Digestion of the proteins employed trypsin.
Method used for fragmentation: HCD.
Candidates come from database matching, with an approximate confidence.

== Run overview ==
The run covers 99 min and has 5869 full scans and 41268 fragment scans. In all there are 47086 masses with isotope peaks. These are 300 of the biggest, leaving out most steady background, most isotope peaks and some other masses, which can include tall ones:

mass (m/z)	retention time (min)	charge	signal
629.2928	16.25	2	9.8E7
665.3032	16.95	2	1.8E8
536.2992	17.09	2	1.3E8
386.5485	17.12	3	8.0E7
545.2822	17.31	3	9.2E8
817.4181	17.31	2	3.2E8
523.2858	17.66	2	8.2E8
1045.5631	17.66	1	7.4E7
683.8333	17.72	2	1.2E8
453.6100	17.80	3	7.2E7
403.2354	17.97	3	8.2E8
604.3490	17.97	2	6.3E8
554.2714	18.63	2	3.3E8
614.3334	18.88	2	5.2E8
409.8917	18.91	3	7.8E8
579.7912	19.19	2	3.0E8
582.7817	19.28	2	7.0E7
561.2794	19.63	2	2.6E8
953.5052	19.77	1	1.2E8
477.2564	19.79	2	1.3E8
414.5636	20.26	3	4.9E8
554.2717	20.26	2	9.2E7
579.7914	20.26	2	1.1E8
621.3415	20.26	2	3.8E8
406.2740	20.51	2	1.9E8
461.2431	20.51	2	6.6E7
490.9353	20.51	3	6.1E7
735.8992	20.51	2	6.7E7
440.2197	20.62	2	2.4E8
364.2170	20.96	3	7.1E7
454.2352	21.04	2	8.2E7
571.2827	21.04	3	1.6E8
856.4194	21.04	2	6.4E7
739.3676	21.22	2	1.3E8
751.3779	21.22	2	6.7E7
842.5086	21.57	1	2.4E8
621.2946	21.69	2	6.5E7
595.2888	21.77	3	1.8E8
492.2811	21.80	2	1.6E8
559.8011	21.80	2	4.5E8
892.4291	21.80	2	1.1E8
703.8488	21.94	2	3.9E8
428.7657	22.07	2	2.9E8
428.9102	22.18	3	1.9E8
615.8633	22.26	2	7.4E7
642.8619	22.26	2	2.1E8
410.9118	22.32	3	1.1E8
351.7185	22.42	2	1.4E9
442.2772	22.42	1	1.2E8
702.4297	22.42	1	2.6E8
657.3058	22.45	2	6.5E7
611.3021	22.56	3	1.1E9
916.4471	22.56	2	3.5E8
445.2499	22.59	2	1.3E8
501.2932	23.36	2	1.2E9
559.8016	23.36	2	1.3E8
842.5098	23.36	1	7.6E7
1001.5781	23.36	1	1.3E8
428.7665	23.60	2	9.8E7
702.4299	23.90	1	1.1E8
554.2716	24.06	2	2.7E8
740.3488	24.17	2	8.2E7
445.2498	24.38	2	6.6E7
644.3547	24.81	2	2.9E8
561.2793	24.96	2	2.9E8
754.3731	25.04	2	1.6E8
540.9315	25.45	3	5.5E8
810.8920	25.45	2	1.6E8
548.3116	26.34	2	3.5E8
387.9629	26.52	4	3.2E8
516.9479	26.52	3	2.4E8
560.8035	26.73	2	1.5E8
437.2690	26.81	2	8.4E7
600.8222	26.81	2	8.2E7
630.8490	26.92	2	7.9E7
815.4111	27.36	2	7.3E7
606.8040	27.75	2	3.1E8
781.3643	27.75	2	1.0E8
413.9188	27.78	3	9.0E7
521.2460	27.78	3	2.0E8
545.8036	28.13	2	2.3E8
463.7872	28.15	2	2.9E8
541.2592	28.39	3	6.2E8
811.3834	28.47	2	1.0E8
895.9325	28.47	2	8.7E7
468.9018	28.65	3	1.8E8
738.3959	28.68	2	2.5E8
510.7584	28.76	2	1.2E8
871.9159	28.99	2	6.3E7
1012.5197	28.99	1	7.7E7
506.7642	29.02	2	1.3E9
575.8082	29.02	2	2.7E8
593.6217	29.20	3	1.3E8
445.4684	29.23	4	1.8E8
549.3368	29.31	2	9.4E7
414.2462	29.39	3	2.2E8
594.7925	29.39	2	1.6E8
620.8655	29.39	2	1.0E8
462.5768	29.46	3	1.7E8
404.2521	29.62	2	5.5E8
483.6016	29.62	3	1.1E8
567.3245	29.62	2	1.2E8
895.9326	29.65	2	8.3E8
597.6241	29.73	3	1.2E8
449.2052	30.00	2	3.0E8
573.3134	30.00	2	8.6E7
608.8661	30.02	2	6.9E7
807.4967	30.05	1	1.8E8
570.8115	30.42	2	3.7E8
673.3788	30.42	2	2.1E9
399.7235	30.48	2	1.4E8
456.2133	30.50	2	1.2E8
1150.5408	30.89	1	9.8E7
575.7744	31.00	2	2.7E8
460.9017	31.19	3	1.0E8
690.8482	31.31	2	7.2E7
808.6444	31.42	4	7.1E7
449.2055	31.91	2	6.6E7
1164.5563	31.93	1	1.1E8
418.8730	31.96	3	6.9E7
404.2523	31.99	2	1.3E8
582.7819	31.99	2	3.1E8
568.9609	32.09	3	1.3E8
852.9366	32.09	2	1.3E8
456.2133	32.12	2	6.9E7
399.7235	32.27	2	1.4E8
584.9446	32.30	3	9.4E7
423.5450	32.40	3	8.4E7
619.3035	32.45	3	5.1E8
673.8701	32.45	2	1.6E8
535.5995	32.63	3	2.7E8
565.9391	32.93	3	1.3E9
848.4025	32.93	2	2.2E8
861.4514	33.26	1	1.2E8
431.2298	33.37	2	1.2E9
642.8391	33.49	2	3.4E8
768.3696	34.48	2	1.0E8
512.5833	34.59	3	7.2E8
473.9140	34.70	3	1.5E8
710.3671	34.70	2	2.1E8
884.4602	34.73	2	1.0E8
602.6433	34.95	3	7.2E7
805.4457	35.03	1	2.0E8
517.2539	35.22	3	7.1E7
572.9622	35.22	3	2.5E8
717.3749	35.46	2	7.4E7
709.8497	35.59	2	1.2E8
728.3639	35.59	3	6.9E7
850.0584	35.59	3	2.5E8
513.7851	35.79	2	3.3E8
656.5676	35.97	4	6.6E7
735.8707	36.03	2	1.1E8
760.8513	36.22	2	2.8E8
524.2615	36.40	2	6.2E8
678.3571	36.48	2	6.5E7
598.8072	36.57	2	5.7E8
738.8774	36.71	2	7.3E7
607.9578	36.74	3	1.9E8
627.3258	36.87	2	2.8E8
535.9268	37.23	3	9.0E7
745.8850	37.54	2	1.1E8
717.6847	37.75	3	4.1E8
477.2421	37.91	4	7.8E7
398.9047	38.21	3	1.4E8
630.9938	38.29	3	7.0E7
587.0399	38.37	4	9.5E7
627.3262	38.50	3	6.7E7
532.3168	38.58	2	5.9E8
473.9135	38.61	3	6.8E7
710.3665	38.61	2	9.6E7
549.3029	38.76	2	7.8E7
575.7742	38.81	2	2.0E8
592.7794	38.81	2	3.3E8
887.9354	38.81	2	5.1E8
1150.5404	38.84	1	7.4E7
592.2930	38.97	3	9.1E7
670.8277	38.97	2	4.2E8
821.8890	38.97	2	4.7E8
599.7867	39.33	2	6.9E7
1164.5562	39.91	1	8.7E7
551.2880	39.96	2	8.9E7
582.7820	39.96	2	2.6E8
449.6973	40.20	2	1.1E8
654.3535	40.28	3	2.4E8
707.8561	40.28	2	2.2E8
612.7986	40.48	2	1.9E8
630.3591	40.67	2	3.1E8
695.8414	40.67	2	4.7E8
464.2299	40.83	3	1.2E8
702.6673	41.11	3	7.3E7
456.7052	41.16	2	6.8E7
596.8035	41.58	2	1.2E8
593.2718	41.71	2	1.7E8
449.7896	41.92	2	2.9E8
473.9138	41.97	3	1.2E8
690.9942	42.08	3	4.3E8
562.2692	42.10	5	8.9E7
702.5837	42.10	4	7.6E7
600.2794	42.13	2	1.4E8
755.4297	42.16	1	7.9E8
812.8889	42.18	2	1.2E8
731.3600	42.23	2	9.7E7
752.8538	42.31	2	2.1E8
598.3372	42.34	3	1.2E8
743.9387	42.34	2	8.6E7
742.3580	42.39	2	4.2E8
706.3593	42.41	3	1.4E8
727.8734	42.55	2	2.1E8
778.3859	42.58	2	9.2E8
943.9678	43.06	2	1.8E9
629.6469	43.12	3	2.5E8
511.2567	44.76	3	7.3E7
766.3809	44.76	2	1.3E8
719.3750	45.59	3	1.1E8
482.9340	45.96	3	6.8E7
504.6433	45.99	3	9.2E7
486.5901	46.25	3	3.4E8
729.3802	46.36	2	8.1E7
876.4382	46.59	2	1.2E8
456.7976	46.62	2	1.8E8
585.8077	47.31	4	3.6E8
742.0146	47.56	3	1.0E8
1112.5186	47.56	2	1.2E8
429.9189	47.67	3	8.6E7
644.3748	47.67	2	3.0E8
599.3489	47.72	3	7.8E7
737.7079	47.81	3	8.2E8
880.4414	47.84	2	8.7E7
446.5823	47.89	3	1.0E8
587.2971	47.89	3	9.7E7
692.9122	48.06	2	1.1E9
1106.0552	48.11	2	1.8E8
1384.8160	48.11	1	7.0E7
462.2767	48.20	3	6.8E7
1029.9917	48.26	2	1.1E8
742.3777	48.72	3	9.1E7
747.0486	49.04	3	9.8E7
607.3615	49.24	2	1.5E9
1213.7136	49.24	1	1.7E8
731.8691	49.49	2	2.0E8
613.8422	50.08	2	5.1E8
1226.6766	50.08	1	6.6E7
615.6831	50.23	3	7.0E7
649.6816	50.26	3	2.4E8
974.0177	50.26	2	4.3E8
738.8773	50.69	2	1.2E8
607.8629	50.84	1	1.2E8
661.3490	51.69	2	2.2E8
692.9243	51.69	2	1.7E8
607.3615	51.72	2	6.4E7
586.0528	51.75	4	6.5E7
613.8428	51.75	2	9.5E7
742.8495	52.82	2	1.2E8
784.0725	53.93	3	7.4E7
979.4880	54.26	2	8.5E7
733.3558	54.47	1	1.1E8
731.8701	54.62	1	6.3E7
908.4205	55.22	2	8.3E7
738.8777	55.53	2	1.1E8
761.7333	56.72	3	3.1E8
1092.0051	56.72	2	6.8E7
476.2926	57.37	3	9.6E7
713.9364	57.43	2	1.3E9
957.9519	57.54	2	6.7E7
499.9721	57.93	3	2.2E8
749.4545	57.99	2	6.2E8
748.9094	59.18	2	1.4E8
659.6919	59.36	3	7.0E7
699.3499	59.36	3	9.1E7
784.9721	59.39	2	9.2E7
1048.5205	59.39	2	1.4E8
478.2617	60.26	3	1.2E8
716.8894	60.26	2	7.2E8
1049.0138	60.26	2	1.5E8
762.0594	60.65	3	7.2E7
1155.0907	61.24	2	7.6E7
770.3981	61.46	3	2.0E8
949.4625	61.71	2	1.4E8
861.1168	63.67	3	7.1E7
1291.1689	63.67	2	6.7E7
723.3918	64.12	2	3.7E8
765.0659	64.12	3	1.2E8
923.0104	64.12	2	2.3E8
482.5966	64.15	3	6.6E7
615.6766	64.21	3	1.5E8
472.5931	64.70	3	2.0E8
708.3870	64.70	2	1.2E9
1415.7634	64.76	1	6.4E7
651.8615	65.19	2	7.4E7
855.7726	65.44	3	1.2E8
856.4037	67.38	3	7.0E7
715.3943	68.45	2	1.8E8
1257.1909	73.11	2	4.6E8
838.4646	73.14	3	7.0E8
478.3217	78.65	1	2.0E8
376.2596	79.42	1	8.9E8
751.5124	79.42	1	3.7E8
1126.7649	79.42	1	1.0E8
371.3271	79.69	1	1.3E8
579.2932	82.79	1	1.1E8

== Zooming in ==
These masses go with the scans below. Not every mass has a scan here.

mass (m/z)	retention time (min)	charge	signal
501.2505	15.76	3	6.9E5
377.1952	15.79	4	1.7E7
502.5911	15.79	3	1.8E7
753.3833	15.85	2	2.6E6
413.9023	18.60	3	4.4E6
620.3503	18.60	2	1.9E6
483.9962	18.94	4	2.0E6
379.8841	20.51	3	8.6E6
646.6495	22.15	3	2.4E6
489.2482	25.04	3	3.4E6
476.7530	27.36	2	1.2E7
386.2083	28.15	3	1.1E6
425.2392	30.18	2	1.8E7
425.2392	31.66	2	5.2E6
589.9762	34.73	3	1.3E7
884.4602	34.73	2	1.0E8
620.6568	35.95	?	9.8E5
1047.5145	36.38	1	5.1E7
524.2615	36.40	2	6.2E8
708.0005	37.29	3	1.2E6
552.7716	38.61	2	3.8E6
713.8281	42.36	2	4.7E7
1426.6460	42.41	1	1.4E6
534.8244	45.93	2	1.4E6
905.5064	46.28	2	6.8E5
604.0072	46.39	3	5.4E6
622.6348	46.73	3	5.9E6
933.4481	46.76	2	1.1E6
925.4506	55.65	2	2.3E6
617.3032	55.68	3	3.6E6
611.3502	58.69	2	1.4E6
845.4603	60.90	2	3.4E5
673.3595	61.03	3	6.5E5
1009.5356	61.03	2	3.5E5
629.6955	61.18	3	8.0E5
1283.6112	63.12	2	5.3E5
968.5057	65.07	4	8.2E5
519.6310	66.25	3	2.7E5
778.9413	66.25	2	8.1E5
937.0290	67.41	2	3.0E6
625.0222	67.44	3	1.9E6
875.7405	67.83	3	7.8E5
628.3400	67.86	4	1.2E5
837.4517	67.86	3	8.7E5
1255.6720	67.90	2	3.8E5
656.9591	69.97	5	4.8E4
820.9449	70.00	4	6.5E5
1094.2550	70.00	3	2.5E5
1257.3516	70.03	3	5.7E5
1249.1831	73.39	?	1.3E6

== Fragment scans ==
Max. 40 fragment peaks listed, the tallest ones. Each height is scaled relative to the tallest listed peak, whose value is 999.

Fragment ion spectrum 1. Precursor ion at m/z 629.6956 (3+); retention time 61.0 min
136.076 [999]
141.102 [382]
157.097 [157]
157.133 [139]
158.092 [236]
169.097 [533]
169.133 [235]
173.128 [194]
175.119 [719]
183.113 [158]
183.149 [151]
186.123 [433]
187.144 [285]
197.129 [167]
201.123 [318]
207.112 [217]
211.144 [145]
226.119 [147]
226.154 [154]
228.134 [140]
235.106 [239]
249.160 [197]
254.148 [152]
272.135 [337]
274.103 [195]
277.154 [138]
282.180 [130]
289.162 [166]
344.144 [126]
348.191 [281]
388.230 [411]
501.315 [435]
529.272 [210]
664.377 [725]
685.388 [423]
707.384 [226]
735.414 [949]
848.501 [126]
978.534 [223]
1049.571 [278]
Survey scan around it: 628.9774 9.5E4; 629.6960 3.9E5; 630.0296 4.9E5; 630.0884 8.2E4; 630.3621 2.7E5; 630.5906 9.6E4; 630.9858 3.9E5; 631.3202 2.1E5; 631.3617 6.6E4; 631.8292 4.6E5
What it could be:
1) GDTIK(cam)LPVGTIAYLVNR, probability 65%
2) (cam)-GDTIKLPVGTIAYLVNR, probability 5%
3) none of these, probability 30%
Fragment matches for the first candidate:
mz,ion
136.08,imm Y
735.41,y6+
664.38,y5+
175.12,y1+
501.32,y4+
685.39,b6+
388.23,y3+
272.14,y2-NH3+
348.19,int. IAY
235.11,int. AY
158.09,y1-NH3+
169.13,int. PV-CO
207.11,int. AY-CO
249.16,int. YL-CO
274.10,b3+
197.13,int. PV
289.16,y2+
157.10,int. VG
254.15,int. PVG
183.15,int. LP-CO
211.14,int. LP
277.15,int. YL
848.50,y7+

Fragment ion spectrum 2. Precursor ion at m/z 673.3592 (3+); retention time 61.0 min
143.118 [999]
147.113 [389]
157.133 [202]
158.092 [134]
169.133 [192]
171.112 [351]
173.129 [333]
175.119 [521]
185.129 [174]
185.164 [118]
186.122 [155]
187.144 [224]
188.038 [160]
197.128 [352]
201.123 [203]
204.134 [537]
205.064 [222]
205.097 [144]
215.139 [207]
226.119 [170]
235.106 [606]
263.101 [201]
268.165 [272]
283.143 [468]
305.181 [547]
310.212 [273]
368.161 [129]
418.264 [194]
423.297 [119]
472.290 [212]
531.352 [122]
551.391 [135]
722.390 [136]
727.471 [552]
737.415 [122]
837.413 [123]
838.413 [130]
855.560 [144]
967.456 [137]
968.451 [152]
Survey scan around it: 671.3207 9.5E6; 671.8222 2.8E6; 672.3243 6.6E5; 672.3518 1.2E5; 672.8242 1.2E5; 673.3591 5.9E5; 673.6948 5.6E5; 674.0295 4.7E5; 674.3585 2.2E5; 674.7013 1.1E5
What it could be:
1) GLYFGM(ox)YDSLKPVLLTGK, probability 90%
Fragment matches:
mz,ion
143.12,a2+
727.47,y7+
305.18,y3+
204.13,y2+
147.11,y1+
171.11,b2+
310.21,int. PVL
201.12,y4-NH3++
418.26,y4+
186.12,y2-H2O+
855.56,y8+
368.16,int. YFG
531.35,y5+
423.30,int. PVLL

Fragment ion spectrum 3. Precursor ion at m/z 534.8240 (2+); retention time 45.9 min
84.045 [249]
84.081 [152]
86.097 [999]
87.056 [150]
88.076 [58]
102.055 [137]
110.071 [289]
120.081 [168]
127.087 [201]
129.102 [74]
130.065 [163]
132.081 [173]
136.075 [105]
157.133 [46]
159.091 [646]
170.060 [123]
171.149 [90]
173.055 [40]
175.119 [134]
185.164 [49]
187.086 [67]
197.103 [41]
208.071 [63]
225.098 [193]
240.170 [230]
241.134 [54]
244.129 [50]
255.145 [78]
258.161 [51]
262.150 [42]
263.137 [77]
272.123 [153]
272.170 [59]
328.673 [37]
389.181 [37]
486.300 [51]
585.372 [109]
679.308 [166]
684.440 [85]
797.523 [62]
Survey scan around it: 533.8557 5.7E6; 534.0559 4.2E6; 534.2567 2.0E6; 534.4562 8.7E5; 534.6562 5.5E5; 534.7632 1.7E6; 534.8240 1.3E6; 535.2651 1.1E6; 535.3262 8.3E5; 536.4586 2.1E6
What it could be:
1) DGVLVVTIPR, probability 99%
Fragment matches:
mz,ion
86.10,imm L/I
272.12,b3+
175.12,y1+
585.37,y5+
684.44,y6+
255.15,y2-NH3+
797.52,y7+
272.17,y2+
486.30,y4+
244.13,a3+
173.06,b2+

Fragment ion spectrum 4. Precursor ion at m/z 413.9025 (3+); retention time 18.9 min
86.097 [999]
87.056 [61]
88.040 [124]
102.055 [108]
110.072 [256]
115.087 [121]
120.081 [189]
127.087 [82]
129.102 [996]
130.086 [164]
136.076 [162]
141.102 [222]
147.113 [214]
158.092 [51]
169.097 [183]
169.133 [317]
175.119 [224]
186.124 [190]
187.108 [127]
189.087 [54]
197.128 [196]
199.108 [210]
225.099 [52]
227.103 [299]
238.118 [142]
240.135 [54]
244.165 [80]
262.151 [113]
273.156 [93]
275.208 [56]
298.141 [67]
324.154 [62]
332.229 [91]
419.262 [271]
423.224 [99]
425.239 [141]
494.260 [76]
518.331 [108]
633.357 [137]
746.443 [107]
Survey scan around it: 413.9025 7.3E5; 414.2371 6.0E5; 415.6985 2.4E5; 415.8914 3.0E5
What it could be:
1) APEPVLDVSGKK, probability 99%
Fragment matches:
mz,ion
86.10,imm L/I
129.10,y1-H2O+
419.26,y4+
141.10,a2+
147.11,y1+
169.10,b2+
130.09,y1-NH3+
425.24,int. PVLD
633.36,y6+
88.04,imm D
518.33,y5+
102.06,imm E
746.44,y7+
423.22,int. PEPV
273.16,int. SGK
332.23,y3+
494.26,b5+
298.14,b3+
324.15,int. PEP
275.21,y2+

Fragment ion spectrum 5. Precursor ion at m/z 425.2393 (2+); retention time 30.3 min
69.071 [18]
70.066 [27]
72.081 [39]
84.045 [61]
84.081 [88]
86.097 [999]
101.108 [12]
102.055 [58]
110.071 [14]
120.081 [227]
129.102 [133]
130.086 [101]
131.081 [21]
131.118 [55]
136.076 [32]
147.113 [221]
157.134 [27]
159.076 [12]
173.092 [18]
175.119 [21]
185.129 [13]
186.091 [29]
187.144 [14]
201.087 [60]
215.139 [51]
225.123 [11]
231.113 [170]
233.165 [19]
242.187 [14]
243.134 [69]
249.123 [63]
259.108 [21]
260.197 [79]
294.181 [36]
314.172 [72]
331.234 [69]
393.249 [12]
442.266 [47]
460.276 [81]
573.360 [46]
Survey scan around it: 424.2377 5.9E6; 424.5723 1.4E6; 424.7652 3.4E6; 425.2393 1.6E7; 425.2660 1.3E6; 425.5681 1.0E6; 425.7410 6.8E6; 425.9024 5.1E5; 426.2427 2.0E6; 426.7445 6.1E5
What it could be:
1) EFIEALK, probability 99%
Fragment matches:
mz,ion
86.10,imm L/I
120.08,imm F
147.11,y1+
129.10,y1-H2O+
130.09,y1-NH3+
84.08,imm K-NH3
460.28,y4+
260.20,y2+
314.17,int. IEA
331.23,y3+
243.13,int. IE
249.12,a2+
84.05,imm E-H2O
201.09,int. EA
102.06,a1+
215.14,int. IE-CO
442.27,y4-H2O+
573.36,y5+
157.13,int. AL-CO
259.11,b2-H2O+
173.09,int. EA-CO
242.19,y2-H2O+
185.13,int. AL
101.11,imm K
225.12,int. IE-H2O

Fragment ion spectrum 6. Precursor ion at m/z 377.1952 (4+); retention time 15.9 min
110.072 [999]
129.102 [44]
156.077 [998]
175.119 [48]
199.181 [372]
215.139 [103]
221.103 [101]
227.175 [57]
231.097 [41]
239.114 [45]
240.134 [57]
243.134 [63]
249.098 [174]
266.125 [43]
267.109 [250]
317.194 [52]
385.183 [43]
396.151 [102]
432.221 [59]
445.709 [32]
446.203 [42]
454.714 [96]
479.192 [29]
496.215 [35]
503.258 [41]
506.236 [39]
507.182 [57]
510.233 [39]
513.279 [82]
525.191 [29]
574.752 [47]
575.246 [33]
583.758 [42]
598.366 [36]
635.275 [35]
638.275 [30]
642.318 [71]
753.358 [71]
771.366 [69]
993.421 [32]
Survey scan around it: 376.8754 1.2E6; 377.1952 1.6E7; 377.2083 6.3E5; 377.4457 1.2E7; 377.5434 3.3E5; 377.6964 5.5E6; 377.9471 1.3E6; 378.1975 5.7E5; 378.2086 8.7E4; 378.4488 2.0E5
What it could be:
1) ILLEEHEKETQH, probability 99%
Fragment matches:
mz,ion
110.07,imm H
156.08,y1+
199.18,a2+
267.11,y2-NH3+
215.14,int. LE-CO
396.15,int. EEH
454.71,y7++
642.32,y5+
753.36,y6-H2O+
771.37,y6+
243.13,int. LE
227.18,b2+
574.75,y9-H2O++
385.18,y3+
266.13,y2-H2O+
446.20,y7-NH3++
583.76,y9++
231.10,int. ET
510.23,y8-H2O++
496.22,y4-H2O+
575.25,y9-NH3++
445.71,y7-H2O++
525.19,int. EEHE

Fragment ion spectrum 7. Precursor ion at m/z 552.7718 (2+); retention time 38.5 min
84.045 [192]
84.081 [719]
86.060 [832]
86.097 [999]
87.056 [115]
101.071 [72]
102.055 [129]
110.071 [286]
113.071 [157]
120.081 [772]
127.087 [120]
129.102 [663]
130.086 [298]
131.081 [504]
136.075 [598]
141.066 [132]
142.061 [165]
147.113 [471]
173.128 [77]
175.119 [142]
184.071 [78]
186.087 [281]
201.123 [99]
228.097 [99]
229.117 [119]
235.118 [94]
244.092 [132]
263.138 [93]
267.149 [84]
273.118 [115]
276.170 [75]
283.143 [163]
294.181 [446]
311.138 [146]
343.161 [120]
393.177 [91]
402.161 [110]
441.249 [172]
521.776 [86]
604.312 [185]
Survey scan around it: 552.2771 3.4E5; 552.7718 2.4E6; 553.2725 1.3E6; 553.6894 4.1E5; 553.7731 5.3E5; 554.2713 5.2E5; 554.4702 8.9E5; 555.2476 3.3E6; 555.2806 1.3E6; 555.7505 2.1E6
What it could be:
1) (cam)-TNEVYFFK, probability 75%
2) none of these, probability 25%
Fragment matches:
mz,ion
120.08,imm F
84.08,imm K-NH3
129.10,y1-H2O+
136.08,imm Y
131.08,a1+
147.11,y1+
294.18,y2+
130.09,y1-NH3+
84.05,imm E-H2O
604.31,y4+
441.25,y3+
102.06,imm E
343.16,int. NEV
87.06,imm N
273.12,b2+
402.16,b3+
276.17,y2-H2O+

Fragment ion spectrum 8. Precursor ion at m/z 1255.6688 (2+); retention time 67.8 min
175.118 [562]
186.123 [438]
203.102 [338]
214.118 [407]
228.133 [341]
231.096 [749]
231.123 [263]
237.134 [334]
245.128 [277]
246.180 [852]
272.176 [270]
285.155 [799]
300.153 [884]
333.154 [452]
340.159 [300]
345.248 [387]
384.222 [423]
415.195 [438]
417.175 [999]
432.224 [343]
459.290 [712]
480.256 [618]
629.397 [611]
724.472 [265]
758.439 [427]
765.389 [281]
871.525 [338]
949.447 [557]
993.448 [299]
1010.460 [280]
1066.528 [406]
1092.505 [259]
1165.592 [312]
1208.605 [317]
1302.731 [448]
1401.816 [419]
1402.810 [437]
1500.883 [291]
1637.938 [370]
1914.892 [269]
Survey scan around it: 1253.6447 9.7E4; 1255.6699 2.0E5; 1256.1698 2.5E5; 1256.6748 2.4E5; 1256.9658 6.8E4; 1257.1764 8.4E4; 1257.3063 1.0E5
What it could be:
1) TEWLDGK(carb)HVVFGQVIEGLNVVK, probability 90%
Fragment matches:
mz,ion
417.18,b3+
300.15,int. IEG
246.18,y2+
285.16,int. GQV
231.10,b2+
459.29,y4+
629.40,y6+
333.15,int. FGQ
1302.73,y12+
415.20,int. WLD
186.12,int. NV-CO
1402.81,y13+ 13C
758.44,y7+
384.22,int. GLNV
1401.82,y13+
214.12,int. NV
345.25,y3+
1637.94,y15+
432.22,int. VFGQ
228.13,int. QV
871.53,y8+
203.10,a2+
237.13,int. HV
1208.61,b10+
993.45,b8-NH3+
1500.88,y14+
1010.46,b8+
1092.51,b9-NH3+

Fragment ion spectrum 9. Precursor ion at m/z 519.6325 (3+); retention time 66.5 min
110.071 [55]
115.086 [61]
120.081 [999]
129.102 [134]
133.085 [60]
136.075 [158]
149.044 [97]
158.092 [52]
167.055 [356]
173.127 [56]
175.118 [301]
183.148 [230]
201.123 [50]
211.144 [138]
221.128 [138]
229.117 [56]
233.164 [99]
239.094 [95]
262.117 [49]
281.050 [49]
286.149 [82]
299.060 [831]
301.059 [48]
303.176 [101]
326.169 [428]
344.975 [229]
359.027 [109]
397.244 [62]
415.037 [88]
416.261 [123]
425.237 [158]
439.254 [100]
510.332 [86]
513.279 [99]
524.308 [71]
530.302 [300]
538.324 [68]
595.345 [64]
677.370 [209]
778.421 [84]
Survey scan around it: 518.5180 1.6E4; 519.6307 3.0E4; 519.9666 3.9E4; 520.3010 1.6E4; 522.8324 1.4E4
What it could be:
1) LPLDVVAATFNLQR, probability 99%
Fragment matches:
mz,ion
120.08,imm F
326.17,int. PLD
175.12,y1+
530.30,y4+
183.15,a2+
677.37,y5+
425.24,y7++
211.14,b2+
416.26,y3+
303.18,y2+
439.25,b4+
513.28,y4-NH3+
778.42,y6+
286.15,y2-NH3+
524.31,int. PLDVV
538.32,b5+
595.35,int. PLDVVA
229.12,int. LD
158.09,y1-NH3+
201.12,int. LD-CO
262.12,int. FN

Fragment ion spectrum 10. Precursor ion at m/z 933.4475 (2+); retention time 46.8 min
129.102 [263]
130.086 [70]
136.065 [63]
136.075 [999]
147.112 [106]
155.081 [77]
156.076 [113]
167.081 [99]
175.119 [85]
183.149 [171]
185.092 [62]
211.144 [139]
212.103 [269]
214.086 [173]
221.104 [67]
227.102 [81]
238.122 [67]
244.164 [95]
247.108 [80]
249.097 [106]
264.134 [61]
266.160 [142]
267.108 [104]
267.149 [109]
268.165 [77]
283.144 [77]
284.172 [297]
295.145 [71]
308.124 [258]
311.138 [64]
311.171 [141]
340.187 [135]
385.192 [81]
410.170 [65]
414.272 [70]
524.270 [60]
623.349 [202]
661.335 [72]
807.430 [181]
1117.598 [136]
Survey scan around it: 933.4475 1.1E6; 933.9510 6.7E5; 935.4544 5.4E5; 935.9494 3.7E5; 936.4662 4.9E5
What it could be:
1) SGYFFM(ox)PNVPSPIEHK, probability 90%
Fragment matches:
mz,ion
136.08,imm Y
284.17,y2+
212.10,int. PN
129.10,y1-H2O+
308.12,b3+
623.35,y5+
807.43,y7+
183.15,int. PI-CO
266.16,y2-H2O+
311.17,int. PNV
211.14,int. PI
1117.60,y10+
340.19,int. PIE
267.15,int. FF-CO
147.11,y1+
249.10,int. EH-H2O
267.11,int. EH
167.08,int. PS-H2O
283.14,int. YF-CO
295.15,int. FF
130.09,y1-NH3+
311.14,int. YF
185.09,int. PS
524.27,int. PSPIE

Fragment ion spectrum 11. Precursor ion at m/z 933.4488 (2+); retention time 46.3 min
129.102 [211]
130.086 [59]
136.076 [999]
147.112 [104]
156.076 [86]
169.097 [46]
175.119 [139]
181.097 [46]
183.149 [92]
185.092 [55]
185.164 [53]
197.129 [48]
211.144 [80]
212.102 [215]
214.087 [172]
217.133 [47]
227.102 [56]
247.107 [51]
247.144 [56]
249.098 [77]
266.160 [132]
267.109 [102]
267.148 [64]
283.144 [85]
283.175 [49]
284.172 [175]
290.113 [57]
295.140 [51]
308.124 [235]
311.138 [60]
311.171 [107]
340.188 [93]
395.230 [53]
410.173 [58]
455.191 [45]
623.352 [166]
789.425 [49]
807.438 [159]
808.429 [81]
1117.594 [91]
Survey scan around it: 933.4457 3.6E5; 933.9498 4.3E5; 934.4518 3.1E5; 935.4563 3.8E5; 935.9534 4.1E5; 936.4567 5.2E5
Same precursor as scan 10 and at about the same time. The peaks in common include scan 10's b3+, y1+, y2+, y5+, y7+ and y10+.
What it could be:
1) SGYFFM(ox)PNVPSPIEHK, probability 90%
Fragment matches:
mz,ion
136.08,imm Y
308.12,b3+
212.10,int. PN
129.10,y1-H2O+
284.17,y2+
623.35,y5+
807.44,y7+
266.16,y2-H2O+
311.17,int. PNV
147.11,y1+
267.11,int. EH
340.19,int. PIE
183.15,int. PI-CO
1117.59,y10+
283.14,int. YF-CO
211.14,int. PI
249.10,int. EH-H2O
267.15,y2-NH3+
311.14,int. YF
130.09,y1-NH3+
290.11,b3-H2O+
185.09,int. PS
395.23,int. PSPI
789.43,y7-H2O+
197.13,int. VP
455.19,b4+

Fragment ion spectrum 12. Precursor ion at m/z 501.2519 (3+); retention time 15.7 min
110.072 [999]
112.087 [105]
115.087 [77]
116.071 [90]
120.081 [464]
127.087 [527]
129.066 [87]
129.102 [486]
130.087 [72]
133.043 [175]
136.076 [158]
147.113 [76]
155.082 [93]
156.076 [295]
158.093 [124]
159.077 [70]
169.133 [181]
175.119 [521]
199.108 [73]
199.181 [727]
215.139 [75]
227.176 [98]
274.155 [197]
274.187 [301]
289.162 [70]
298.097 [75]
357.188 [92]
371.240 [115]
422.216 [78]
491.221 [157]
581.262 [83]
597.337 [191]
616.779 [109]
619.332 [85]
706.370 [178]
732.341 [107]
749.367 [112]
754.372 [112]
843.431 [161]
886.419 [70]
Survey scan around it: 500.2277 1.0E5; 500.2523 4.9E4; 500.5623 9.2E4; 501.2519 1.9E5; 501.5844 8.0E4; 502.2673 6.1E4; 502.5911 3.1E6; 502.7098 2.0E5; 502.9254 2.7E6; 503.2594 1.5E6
What it could be: none found

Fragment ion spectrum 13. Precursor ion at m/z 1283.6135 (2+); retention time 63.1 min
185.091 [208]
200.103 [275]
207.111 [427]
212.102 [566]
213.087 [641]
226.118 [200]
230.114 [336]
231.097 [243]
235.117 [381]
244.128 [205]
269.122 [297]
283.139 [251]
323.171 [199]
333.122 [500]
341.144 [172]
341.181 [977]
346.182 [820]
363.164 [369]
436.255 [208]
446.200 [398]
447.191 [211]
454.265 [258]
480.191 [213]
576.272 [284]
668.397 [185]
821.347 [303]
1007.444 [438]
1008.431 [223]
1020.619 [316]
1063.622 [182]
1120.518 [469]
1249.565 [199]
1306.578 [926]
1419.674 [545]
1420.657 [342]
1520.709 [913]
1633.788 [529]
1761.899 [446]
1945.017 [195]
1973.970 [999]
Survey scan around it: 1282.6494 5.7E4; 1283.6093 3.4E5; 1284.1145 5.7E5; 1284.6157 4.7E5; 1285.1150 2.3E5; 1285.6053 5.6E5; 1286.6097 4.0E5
What it could be:
1) YAQTEPDKLTLGEIWNMTEGNR, probability 99%
Fragment matches:
mz,ion
1973.97,y17+
341.18,int. PDK
1306.58,y11+
1520.71,y13+
346.18,y3+
213.09,int. PD
212.10,int. QT-H2O
1419.67,y12+
1633.79,y14+
1120.52,y9+
1761.90,y15+
1007.44,y8+
207.11,a2+
446.20,b4-H2O+
363.16,b3+
230.11,int. QT
821.35,y7+
576.27,y5+
200.10,int. AQ
454.27,int. PDKL
231.10,int. TE
447.19,b4-NH3+
185.09,int. PD-CO
244.13,int. DK
1249.57,y10+
668.40,int. PDKLTL

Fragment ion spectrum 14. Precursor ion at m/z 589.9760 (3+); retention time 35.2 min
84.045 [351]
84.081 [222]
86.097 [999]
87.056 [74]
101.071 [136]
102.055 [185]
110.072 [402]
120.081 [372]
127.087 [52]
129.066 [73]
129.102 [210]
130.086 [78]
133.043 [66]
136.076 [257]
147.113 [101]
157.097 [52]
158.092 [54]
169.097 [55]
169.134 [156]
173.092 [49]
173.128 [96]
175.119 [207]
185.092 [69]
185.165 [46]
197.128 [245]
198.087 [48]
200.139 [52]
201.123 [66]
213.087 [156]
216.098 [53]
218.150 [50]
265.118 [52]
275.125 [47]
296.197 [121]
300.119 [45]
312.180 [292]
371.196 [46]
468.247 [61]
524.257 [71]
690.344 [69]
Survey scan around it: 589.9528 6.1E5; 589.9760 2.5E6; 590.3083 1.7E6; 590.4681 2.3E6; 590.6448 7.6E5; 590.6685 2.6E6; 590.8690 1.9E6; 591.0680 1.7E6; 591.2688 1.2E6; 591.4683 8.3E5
What it could be:
1) VGDPVVISPDVTNEQAK, probability 90%
Fragment matches:
mz,ion
86.10,imm L/I
84.05,imm E-H2O
84.08,imm K-NH3
129.10,a2+
102.06,imm E
101.07,imm Q
296.20,int. PVV
147.11,y1+
130.09,y1-NH3+
87.06,imm N
690.34,y6+
201.12,y2-NH3+
468.25,b5+
200.14,y2-H2O+
157.10,b2+
218.15,y2+
300.12,int. SPD

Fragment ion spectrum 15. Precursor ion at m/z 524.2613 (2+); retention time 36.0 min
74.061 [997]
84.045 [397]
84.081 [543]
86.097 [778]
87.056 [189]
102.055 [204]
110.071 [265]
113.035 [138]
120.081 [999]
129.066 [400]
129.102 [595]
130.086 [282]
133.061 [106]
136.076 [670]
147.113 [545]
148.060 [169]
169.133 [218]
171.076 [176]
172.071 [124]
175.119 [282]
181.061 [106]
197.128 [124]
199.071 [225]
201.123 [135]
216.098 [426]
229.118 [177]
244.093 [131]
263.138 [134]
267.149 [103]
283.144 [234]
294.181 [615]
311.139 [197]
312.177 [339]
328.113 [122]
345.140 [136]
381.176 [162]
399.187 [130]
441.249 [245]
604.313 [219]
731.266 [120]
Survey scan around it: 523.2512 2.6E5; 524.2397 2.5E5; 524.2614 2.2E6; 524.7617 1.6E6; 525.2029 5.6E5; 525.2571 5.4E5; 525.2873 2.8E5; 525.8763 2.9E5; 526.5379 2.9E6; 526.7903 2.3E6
What it could be:
1) TNEVYFFK, probability 99%
Fragment matches:
mz,ion
120.08,imm F
74.06,a1+
136.08,imm Y
294.18,y2+
129.10,y1-H2O+
147.11,y1+
84.08,imm K-NH3
216.10,b2+
84.05,imm E-H2O
130.09,y1-NH3+
441.25,y3+
283.14,int. YF-CO
199.07,b2-NH3+
604.31,y4+
102.06,imm E
311.14,int. YF
87.06,imm N
229.12,int. EV
345.14,b3+
201.12,int. EV-CO
263.14,int. VY
244.09,int. NE
328.11,b3-NH3+

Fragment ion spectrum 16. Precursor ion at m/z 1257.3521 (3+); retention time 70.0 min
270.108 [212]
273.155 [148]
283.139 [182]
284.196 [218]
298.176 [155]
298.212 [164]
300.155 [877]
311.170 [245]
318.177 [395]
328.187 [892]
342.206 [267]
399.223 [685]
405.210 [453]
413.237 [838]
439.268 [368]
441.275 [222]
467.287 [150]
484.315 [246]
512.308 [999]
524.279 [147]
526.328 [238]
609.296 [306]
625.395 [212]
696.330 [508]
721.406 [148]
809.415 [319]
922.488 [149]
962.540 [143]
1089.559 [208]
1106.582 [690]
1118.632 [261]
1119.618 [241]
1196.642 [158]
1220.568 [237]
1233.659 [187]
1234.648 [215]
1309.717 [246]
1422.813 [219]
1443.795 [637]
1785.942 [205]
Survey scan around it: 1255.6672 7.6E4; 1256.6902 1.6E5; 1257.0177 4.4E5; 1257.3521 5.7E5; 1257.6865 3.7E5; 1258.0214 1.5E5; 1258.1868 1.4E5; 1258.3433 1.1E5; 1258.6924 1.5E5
What it could be: no confident match

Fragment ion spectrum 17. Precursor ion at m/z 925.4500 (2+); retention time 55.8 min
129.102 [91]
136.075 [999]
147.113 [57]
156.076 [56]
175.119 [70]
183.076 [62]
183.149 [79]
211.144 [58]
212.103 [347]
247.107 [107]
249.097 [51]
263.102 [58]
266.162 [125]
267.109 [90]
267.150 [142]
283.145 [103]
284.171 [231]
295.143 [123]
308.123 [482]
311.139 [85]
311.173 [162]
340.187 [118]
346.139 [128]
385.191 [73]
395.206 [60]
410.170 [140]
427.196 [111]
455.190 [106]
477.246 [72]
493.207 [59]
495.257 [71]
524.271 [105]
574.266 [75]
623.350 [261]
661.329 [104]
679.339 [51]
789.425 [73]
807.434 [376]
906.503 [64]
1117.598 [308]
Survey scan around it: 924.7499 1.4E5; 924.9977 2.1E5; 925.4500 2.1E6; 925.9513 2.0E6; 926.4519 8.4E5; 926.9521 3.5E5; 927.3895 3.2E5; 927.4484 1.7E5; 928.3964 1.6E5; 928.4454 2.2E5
Relative to scan 10, the neutral mass is about 15.99 Da lighter. Shared peaks include that scan's b3+, y1+, y2+, y5+, y7+ and y10+.
What it could be:
1) SGYFFMPNVPSPIEHK, probability 99%
Fragment matches:
mz,ion
136.08,imm Y
308.12,b3+
807.43,y7+
212.10,int. PN
1117.60,y10+
623.35,y5+
284.17,y2+
311.17,int. PNV
267.15,int. FF-CO
266.16,y2-H2O+
295.14,int. FF
340.19,int. PIE
427.20,a4+
455.19,b4+
524.27,int. PSPIE
661.33,int. PSPIEH
283.15,int. YF-CO
129.10,y1-H2O+
267.11,int. EH
311.14,int. YF
183.15,int. PI-CO
789.43,y7-H2O+
477.25,int. PIEH
495.26,int. PNVPS
906.50,y8+
395.21,y3-H2O+
211.14,int. PI
147.11,y1+
249.10,int. EH-H2O

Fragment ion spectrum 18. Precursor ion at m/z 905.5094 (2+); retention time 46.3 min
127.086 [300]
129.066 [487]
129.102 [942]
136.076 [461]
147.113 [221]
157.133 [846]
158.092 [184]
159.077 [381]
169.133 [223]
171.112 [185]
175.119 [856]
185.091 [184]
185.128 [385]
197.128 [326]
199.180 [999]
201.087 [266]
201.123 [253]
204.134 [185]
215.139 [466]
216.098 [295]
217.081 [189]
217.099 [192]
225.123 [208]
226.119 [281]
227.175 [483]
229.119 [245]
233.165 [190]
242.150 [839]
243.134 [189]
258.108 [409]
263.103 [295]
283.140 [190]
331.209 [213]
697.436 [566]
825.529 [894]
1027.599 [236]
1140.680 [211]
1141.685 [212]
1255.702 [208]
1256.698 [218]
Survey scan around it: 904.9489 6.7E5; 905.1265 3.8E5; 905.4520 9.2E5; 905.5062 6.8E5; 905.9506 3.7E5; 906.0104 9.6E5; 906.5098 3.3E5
What it could be:
1) AIGAELDLSDKPVGLGVR, probability 99%
Fragment matches:
mz,ion
825.53,y8+
175.12,y1+
157.13,a2+
242.15,b3+
697.44,y7+
258.11,int. GAE
185.13,b2+
1256.70,y12+ 13C
331.21,y3+
1141.69,y11+ 13C
1140.68,y11+
1255.70,y12+
158.09,y1-NH3+

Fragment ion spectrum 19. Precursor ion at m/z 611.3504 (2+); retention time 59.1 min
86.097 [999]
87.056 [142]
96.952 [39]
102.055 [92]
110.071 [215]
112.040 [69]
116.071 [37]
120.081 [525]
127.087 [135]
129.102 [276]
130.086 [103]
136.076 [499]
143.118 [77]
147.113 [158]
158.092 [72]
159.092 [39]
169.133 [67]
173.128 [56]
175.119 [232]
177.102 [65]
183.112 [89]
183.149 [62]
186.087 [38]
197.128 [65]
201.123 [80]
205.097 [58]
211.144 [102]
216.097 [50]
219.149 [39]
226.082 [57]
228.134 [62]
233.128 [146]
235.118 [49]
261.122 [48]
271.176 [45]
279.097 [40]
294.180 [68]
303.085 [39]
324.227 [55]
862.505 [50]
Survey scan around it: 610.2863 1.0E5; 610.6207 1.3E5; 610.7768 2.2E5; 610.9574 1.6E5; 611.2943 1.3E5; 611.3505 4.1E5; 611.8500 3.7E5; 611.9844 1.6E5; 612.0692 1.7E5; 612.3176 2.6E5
What it could be:
1) VPYSILMSLAK, probability 90%
Fragment matches:
mz,ion
86.10,imm L/I
136.08,imm Y
129.10,y1-H2O+
147.11,y1+
130.09,y1-NH3+
201.12,y2-NH3+
169.13,a2+
197.13,b2+
862.51,y8+

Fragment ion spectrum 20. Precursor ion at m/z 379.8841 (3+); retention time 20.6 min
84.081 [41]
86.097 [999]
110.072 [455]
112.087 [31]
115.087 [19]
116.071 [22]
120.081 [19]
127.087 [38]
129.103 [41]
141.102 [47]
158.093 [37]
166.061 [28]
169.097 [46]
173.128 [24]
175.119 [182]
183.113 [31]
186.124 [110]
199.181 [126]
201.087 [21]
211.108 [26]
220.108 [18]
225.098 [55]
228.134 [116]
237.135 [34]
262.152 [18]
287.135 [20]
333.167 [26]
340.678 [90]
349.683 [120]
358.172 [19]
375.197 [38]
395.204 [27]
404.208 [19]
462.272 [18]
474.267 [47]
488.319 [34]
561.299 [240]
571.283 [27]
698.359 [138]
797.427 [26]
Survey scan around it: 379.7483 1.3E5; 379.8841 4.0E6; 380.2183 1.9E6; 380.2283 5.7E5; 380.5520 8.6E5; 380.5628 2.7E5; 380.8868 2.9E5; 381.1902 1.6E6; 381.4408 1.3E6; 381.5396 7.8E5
What it could be:
1) LLNVHSVAER, probability 95%
2) LNLVHSVAER, probability 5%
Fragment matches for the first candidate:
mz,ion
86.10,imm L/I
110.07,imm H
561.30,y5+
175.12,y1+
698.36,y6+
199.18,a2+
349.68,y6++
228.13,int. LN
340.68,y6-H2O++
225.10,int. HS
474.27,y4+
375.20,y3+
158.09,y1-NH3+
237.14,int. VH
112.09,imm R-NH3
395.20,int. HSVA
797.43,y7+
201.09,int. AE
287.14,y2-NH3+
358.17,y3-NH3+

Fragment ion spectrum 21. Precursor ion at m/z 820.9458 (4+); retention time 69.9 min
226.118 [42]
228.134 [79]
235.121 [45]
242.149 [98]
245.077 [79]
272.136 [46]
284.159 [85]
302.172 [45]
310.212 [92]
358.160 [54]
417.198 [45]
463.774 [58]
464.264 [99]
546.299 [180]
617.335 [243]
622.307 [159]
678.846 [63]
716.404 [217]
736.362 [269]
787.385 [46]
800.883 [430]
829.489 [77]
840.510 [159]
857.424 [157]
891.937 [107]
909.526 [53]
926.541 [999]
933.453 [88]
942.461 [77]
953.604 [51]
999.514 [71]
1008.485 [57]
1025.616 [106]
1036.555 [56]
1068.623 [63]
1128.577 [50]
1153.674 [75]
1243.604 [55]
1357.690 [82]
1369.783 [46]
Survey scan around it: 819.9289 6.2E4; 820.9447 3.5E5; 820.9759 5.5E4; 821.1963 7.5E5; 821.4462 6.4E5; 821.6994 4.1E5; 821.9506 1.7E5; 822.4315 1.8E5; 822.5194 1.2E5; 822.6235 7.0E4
What it could be:
1) GGLVHPHTSIEDLDELSTLLQVPLVAGTVNR, probability 99%
Fragment matches:
mz,ion
926.54,y9+
800.88,b15++
736.36,b14++
617.34,y6+
716.40,y7+
546.30,y5+
622.31,b12++
857.42,b16++
891.94,b17-H2O++
1025.62,y10+
464.26,b5+
242.15,int. LQ
310.21,int. VPL
284.16,int. TSI-H2O
228.13,b3+
245.08,int. ED
942.46,b18-H2O++
829.49,y8+
1153.67,y11+
678.85,b13++
463.77,y9++
1243.60,b12+
358.16,int. IED
1128.58,b11+
272.14,y2-NH3+
235.12,int. HP
302.17,int. TSI

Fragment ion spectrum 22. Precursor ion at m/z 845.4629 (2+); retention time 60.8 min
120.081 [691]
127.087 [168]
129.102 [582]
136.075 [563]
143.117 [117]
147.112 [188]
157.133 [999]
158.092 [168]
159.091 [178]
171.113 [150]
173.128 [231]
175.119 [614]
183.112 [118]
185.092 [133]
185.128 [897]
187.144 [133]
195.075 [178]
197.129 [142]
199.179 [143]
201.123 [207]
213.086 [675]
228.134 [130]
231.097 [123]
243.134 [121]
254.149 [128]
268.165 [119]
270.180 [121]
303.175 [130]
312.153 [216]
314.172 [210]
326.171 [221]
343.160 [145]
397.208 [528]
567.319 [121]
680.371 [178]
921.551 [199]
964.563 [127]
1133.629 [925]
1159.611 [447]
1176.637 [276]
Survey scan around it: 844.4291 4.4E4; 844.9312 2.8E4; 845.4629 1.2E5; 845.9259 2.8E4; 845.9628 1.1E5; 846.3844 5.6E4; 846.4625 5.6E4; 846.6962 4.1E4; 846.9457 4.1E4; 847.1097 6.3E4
What it could be: unidentified

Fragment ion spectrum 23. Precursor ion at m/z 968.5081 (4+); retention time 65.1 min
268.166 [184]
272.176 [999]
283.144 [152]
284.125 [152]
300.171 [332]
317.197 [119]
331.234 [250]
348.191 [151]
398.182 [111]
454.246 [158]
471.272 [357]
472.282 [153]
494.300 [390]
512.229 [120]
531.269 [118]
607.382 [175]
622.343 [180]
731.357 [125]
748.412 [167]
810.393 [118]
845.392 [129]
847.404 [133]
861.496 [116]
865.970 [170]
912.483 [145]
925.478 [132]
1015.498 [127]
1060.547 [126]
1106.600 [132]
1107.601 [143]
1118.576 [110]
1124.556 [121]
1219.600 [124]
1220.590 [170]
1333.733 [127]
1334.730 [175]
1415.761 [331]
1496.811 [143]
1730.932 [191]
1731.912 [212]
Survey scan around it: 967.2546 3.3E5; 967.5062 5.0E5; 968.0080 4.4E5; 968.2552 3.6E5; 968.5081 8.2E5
What it could be:
1) LSPGDVFVIPASHPVAVKASSN(deam)LHLLGFGINAENNQR with an M+1 precursor, probability 45%
2) LSPGDVFVIPASHPVAVKASSNLHLLGFGINAENNQR with an M+2 precursor, probability 10%
3) none of these, probability 45%
Fragment matches for the first candidate:
mz,ion
925.48,y26+++
845.39,y7+
1015.50,y9+
731.36,y6+
1219.60,y11+
531.27,y4+

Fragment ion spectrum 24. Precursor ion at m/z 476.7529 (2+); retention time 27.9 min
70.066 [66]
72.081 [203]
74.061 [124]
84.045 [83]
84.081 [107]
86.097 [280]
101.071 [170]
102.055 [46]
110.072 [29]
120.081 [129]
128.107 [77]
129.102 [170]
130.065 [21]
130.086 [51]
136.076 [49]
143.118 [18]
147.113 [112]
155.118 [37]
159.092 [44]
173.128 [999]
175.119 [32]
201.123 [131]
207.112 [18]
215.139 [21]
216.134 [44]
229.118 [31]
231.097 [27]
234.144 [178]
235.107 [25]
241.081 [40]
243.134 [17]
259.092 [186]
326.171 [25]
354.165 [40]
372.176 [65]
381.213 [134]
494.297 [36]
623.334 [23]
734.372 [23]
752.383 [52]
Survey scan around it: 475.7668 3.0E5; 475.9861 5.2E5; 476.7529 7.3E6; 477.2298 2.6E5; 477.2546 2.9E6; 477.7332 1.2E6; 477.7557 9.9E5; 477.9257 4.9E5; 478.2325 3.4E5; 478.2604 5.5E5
What it could be:
1) TVEEIFSK, probability 99%
Fragment matches:
mz,ion
173.13,a2+
86.10,imm L/I
72.08,imm V
259.09,int. EE
234.14,y2+
129.10,y1-H2O+
381.21,y3+
201.12,b2+
120.08,imm F
74.06,a1+
147.11,y1+
84.08,imm K-NH3
84.05,imm E-H2O
372.18,int. EEI
752.38,y6+
130.09,y1-NH3+
102.06,imm E
216.13,y2-H2O+
354.17,int. EEI-H2O
241.08,int. EE-H2O
494.30,y4+
229.12,int. VE
231.10,int. EE-CO
235.11,int. FS
623.33,y5+
734.37,y6-H2O+
215.14,int. EI-CO
207.11,int. FS-CO
243.13,int. EI

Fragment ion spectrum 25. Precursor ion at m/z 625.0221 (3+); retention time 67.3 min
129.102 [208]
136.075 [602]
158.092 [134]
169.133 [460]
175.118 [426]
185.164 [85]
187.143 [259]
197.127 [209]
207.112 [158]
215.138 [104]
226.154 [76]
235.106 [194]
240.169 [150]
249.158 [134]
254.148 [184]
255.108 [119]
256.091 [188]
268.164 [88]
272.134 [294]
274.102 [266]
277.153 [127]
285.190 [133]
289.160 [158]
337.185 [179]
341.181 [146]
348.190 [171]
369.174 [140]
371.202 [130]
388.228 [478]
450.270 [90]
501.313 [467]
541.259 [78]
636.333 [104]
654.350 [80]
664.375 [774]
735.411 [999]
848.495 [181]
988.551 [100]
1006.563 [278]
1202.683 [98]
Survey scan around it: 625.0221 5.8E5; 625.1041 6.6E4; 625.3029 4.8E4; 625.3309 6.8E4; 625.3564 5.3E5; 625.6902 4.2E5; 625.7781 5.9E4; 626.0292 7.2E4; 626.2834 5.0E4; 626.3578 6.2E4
What it could be:
1) GDTIK(carb)LPVGTIAYLVNR, probability 90%
Fragment matches:
mz,ion
735.41,y6+
664.38,y5+
136.08,imm Y
388.23,y3+
501.31,y4+
169.13,int. PV-CO
175.12,y1+
272.13,y2-NH3+
1006.56,y9+
274.10,b3+
187.14,int. TI-CO
197.13,int. PV
235.11,int. AY
256.09,b3-H2O+
254.15,int. PVG
848.50,y7+
348.19,int. IAY
207.11,int. AY-CO
289.16,y2+
369.17,b4-H2O+
158.09,y1-NH3+
249.16,int. YL-CO
285.19,int. IK(carb)
371.20,y3-NH3+
277.15,int. YL
215.14,int. TI
988.55,y9-H2O+
1202.68,y11+
541.26,b5-NH3+

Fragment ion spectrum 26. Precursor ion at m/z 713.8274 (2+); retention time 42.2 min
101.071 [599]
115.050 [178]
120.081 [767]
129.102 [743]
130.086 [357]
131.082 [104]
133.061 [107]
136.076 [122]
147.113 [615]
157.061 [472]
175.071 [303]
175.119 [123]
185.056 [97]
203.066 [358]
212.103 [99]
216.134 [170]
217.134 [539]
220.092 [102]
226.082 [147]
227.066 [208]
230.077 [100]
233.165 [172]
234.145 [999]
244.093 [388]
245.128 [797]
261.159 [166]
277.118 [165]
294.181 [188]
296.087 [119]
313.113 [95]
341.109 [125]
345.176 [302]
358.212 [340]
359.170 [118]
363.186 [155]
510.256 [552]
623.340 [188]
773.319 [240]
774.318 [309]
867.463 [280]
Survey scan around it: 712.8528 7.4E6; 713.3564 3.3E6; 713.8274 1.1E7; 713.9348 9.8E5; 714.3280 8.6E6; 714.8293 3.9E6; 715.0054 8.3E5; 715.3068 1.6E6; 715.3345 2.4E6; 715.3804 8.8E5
What it could be:
1) SDQDNPFIFESK, probability 99%
Fragment matches:
mz,ion
234.15,y2+
245.13,int. PF
120.08,imm F
129.10,y1-H2O+
147.11,y1+
101.07,imm Q
510.26,y4+
217.13,int. PF-CO
244.09,int. DQ
203.07,b2+
130.09,y1-NH3+
358.21,int. PFI
175.07,a2+
345.18,y3-H2O+
867.46,y7+
623.34,y5+
233.17,int. FI-CO
216.13,y2-H2O+
261.16,int. FI
277.12,int. FE
363.19,y3+
359.17,int. NPF
230.08,int. DN
212.10,int. NP
185.06,b2-H2O+
313.11,b3-H2O+

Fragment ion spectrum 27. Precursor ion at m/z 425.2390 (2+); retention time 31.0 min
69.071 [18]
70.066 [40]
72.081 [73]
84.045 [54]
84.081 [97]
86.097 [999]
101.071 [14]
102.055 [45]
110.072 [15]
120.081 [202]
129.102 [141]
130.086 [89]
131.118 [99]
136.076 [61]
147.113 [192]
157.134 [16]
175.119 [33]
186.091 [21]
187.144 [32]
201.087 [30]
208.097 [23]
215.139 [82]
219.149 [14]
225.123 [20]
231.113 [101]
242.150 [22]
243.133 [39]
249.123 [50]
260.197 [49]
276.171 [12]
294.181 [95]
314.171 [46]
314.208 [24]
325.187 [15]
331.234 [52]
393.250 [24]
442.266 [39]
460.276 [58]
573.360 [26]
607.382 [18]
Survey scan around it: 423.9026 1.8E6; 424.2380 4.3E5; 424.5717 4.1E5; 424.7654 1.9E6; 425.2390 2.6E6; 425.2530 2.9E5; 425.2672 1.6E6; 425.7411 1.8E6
The same precursor as scan 5. Shared peaks include scan 5's y1+, y2+, y3+, y4+ and y5+.
What it could be:
1) EFIEALK, probability 99%
Fragment matches:
mz,ion
86.10,imm L/I
120.08,imm F
147.11,y1+
129.10,y1-H2O+
84.08,imm K-NH3
130.09,y1-NH3+
215.14,int. IE-CO
460.28,y4+
84.05,imm E-H2O
331.23,y3+
249.12,a2+
260.20,y2+
314.17,int. IEA
102.06,a1+
442.27,y4-H2O+
243.13,int. IE
201.09,int. EA
573.36,y5+
314.21,y3-NH3+
225.12,int. IE-H2O

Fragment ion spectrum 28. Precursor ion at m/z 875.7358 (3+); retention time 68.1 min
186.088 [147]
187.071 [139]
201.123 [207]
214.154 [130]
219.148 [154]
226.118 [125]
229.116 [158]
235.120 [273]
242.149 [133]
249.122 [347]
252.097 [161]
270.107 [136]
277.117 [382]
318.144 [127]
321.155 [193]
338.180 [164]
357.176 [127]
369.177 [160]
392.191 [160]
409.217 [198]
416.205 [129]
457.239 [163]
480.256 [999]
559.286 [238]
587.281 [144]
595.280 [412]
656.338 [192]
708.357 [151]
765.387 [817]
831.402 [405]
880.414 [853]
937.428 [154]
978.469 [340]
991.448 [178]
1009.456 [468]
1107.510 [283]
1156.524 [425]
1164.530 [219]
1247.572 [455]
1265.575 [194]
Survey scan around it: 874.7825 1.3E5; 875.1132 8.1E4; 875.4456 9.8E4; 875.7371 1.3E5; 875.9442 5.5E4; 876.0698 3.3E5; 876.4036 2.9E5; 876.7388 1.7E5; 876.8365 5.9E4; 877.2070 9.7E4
What it could be: no confident match

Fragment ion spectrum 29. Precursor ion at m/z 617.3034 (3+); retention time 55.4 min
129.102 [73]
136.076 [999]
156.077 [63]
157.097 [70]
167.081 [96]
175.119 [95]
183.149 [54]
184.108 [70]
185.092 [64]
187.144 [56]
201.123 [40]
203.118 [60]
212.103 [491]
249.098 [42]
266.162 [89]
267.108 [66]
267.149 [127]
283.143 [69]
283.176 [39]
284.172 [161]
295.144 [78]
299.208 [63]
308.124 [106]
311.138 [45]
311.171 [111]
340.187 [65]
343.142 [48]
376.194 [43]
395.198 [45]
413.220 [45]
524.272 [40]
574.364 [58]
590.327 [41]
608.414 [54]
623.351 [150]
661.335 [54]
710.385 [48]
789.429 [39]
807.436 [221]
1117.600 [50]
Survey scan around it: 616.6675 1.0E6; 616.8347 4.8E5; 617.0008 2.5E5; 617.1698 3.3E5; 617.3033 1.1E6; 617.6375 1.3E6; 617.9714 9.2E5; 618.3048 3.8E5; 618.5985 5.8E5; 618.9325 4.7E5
The same neutral mass as scan 17, at another charge and at about the same time. Recurring here: scan 17's b3+, y2+, y5+, y7+ and y10+.
What it could be:
1) SGYFFMPNVPSPIEHK, probability 90%
Fragment matches:
mz,ion
136.08,imm Y
212.10,int. PN
807.44,y7+
284.17,y2+
623.35,y5+
267.15,y2-NH3+
311.17,int. PNV
308.12,b3+
167.08,int. PS-H2O
266.16,y2-H2O+
295.14,int. FF
129.10,y1-H2O+
157.10,int. PS-CO
184.11,int. PN-CO
283.14,int. YF-CO
267.11,int. EH
340.19,int. PIE
185.09,int. PS
661.34,int. PSPIEH
1117.60,y10+
343.14,int. MPN
710.39,y6+
311.14,int. YF
249.10,int. EH-H2O
524.27,int. PSPIE
789.43,y7-H2O+

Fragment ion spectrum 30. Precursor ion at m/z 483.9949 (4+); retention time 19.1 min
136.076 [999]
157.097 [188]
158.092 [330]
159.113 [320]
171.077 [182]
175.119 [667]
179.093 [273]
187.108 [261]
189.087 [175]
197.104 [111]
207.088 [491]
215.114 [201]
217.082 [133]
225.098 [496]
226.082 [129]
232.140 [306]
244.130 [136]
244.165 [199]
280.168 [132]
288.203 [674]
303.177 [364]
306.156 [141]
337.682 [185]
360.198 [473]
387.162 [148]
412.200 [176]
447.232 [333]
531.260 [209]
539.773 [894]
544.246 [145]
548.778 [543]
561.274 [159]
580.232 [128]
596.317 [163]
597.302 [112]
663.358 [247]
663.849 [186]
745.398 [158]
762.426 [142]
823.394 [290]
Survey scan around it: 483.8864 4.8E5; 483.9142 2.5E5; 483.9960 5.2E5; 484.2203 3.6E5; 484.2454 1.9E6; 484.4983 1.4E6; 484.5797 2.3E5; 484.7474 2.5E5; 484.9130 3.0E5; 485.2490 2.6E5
What it could be:
1) ENIARPSRGDLYNSGAGR, probability 90%
Fragment matches:
mz,ion
136.08,imm Y
539.77,b10-H2O++
175.12,y1+
548.78,b10++
360.20,y4+
303.18,y3+
447.23,y5+
158.09,y1-NH3+
232.14,y2+
663.36,b6-H2O+
215.11,y2-NH3+
596.32,b11-H2O++
561.27,y6+
544.25,y6-NH3+
226.08,b2-H2O+

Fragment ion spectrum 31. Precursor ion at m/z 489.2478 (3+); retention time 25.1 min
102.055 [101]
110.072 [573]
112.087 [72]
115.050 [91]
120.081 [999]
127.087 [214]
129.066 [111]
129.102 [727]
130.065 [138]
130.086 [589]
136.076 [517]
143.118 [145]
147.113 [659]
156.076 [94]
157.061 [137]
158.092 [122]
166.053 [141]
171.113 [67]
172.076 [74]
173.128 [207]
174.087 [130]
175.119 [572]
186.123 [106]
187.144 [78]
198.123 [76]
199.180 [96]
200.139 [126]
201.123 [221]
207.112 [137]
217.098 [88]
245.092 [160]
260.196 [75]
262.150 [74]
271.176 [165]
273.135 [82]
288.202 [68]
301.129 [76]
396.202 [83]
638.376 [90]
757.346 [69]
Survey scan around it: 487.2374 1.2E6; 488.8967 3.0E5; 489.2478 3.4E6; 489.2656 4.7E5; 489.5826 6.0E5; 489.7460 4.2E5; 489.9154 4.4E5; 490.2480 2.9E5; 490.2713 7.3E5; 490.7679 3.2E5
What it could be:
1) NSFNLEREDTIK, probability 60%
2) none of these, probability 40%
Fragment matches:
mz,ion
120.08,imm F
129.10,y1-H2O+
147.11,y1+
130.09,y1-NH3+
174.09,a2+
102.06,imm E
260.20,y2+
112.09,imm R-NH3

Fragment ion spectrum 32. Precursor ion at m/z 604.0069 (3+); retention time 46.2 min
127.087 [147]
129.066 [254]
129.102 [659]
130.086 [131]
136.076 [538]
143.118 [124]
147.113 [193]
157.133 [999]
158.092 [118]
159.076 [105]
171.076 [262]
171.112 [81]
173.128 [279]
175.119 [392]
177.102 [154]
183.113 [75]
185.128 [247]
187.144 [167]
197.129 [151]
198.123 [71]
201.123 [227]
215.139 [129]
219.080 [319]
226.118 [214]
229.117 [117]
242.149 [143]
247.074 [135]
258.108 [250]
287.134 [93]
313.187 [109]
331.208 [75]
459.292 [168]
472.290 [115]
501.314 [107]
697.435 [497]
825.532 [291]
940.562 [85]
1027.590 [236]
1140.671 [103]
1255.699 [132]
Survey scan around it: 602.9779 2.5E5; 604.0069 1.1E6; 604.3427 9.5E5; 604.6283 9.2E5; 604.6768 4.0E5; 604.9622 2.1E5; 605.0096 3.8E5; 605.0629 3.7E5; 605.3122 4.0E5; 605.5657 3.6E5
The same neutral mass as scan 18, at another charge and at about the same time. Shared peaks include scan 18's b2+, b3+, y1+, y3+, y7+, y8+, y11+ and y12+.
What it could be:
1) AIGAELDLSDKPVGLGVR, probability 99%
Fragment matches:
mz,ion
157.13,a2+
697.44,y7+
175.12,y1+
825.53,y8+
173.13,int. LS-CO
129.07,int. GA
258.11,int. GAE
185.13,b2+
1027.59,y10+
201.12,int. LS
197.13,int. PV
242.15,b3+
1255.70,y12+
143.12,int. IG-CO
158.09,y1-NH3+
229.12,int. LD
313.19,b4+
501.31,y5+
1140.67,y11+
940.56,y9+
171.11,int. IG
183.11,int. LS-H2O
331.21,y3+

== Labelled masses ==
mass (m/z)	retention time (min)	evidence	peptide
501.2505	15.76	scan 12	no label
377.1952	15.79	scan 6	ILLEEHEKETQH
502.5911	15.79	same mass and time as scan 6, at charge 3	ILLEEHEKETQH
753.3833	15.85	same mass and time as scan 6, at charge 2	ILLEEHEKETQH
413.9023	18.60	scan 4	APEPVLDVSGKK
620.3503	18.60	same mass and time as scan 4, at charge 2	APEPVLDVSGKK
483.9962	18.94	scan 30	ENIARPSRGDLYNSGAGR
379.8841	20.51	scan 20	LLNVHSVAER
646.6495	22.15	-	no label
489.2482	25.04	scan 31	NSFNLEREDTIK (uncertain)
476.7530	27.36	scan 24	TVEEIFSK
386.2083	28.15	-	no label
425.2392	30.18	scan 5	EFIEALK
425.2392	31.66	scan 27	EFIEALK
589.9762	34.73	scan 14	VGDPVVISPDVTNEQAK
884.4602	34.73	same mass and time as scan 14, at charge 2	VGDPVVISPDVTNEQAK
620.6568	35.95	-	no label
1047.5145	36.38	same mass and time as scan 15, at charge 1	TNEVYFFK
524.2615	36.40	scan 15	TNEVYFFK
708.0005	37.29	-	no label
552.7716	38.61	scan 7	(cam)-TNEVYFFK (uncertain)
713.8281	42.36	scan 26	SDQDNPFIFESK
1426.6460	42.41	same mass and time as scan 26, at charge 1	SDQDNPFIFESK
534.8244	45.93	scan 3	DGVLVVTIPR
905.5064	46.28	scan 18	AIGAELDLSDKPVGLGVR
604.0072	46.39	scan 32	AIGAELDLSDKPVGLGVR
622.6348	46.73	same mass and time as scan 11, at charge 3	SGYFFM(ox)PNVPSPIEHK
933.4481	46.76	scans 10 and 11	SGYFFM(ox)PNVPSPIEHK
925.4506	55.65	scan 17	SGYFFMPNVPSPIEHK
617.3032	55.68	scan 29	SGYFFMPNVPSPIEHK
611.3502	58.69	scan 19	VPYSILMSLAK
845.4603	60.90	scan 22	no label
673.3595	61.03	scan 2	GLYFGM(ox)YDSLKPVLLTGK
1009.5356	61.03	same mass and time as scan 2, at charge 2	GLYFGM(ox)YDSLKPVLLTGK
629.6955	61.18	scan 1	GDTIK(cam)LPVGTIAYLVNR (uncertain)
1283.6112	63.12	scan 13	YAQTEPDKLTLGEIWNMTEGNR
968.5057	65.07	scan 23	LSPGDVFVIPASHPVAVKASSN(deam)LHLLGFGINAENNQR with an M+1 precursor (only a guess)
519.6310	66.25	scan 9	LPLDVVAATFNLQR
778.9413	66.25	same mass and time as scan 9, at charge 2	LPLDVVAATFNLQR
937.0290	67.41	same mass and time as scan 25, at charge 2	GDTIK(carb)LPVGTIAYLVNR
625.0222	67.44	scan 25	GDTIK(carb)LPVGTIAYLVNR
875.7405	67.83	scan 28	no label
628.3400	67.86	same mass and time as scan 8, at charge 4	TEWLDGK(carb)HVVFGQVIEGLNVVK
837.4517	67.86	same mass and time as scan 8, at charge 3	TEWLDGK(carb)HVVFGQVIEGLNVVK
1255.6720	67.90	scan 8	TEWLDGK(carb)HVVFGQVIEGLNVVK
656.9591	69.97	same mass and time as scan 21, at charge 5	GGLVHPHTSIEDLDELSTLLQVPLVAGTVNR
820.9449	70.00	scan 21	GGLVHPHTSIEDLDELSTLLQVPLVAGTVNR
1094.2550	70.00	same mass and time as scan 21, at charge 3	GGLVHPHTSIEDLDELSTLLQVPLVAGTVNR
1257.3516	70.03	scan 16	no label
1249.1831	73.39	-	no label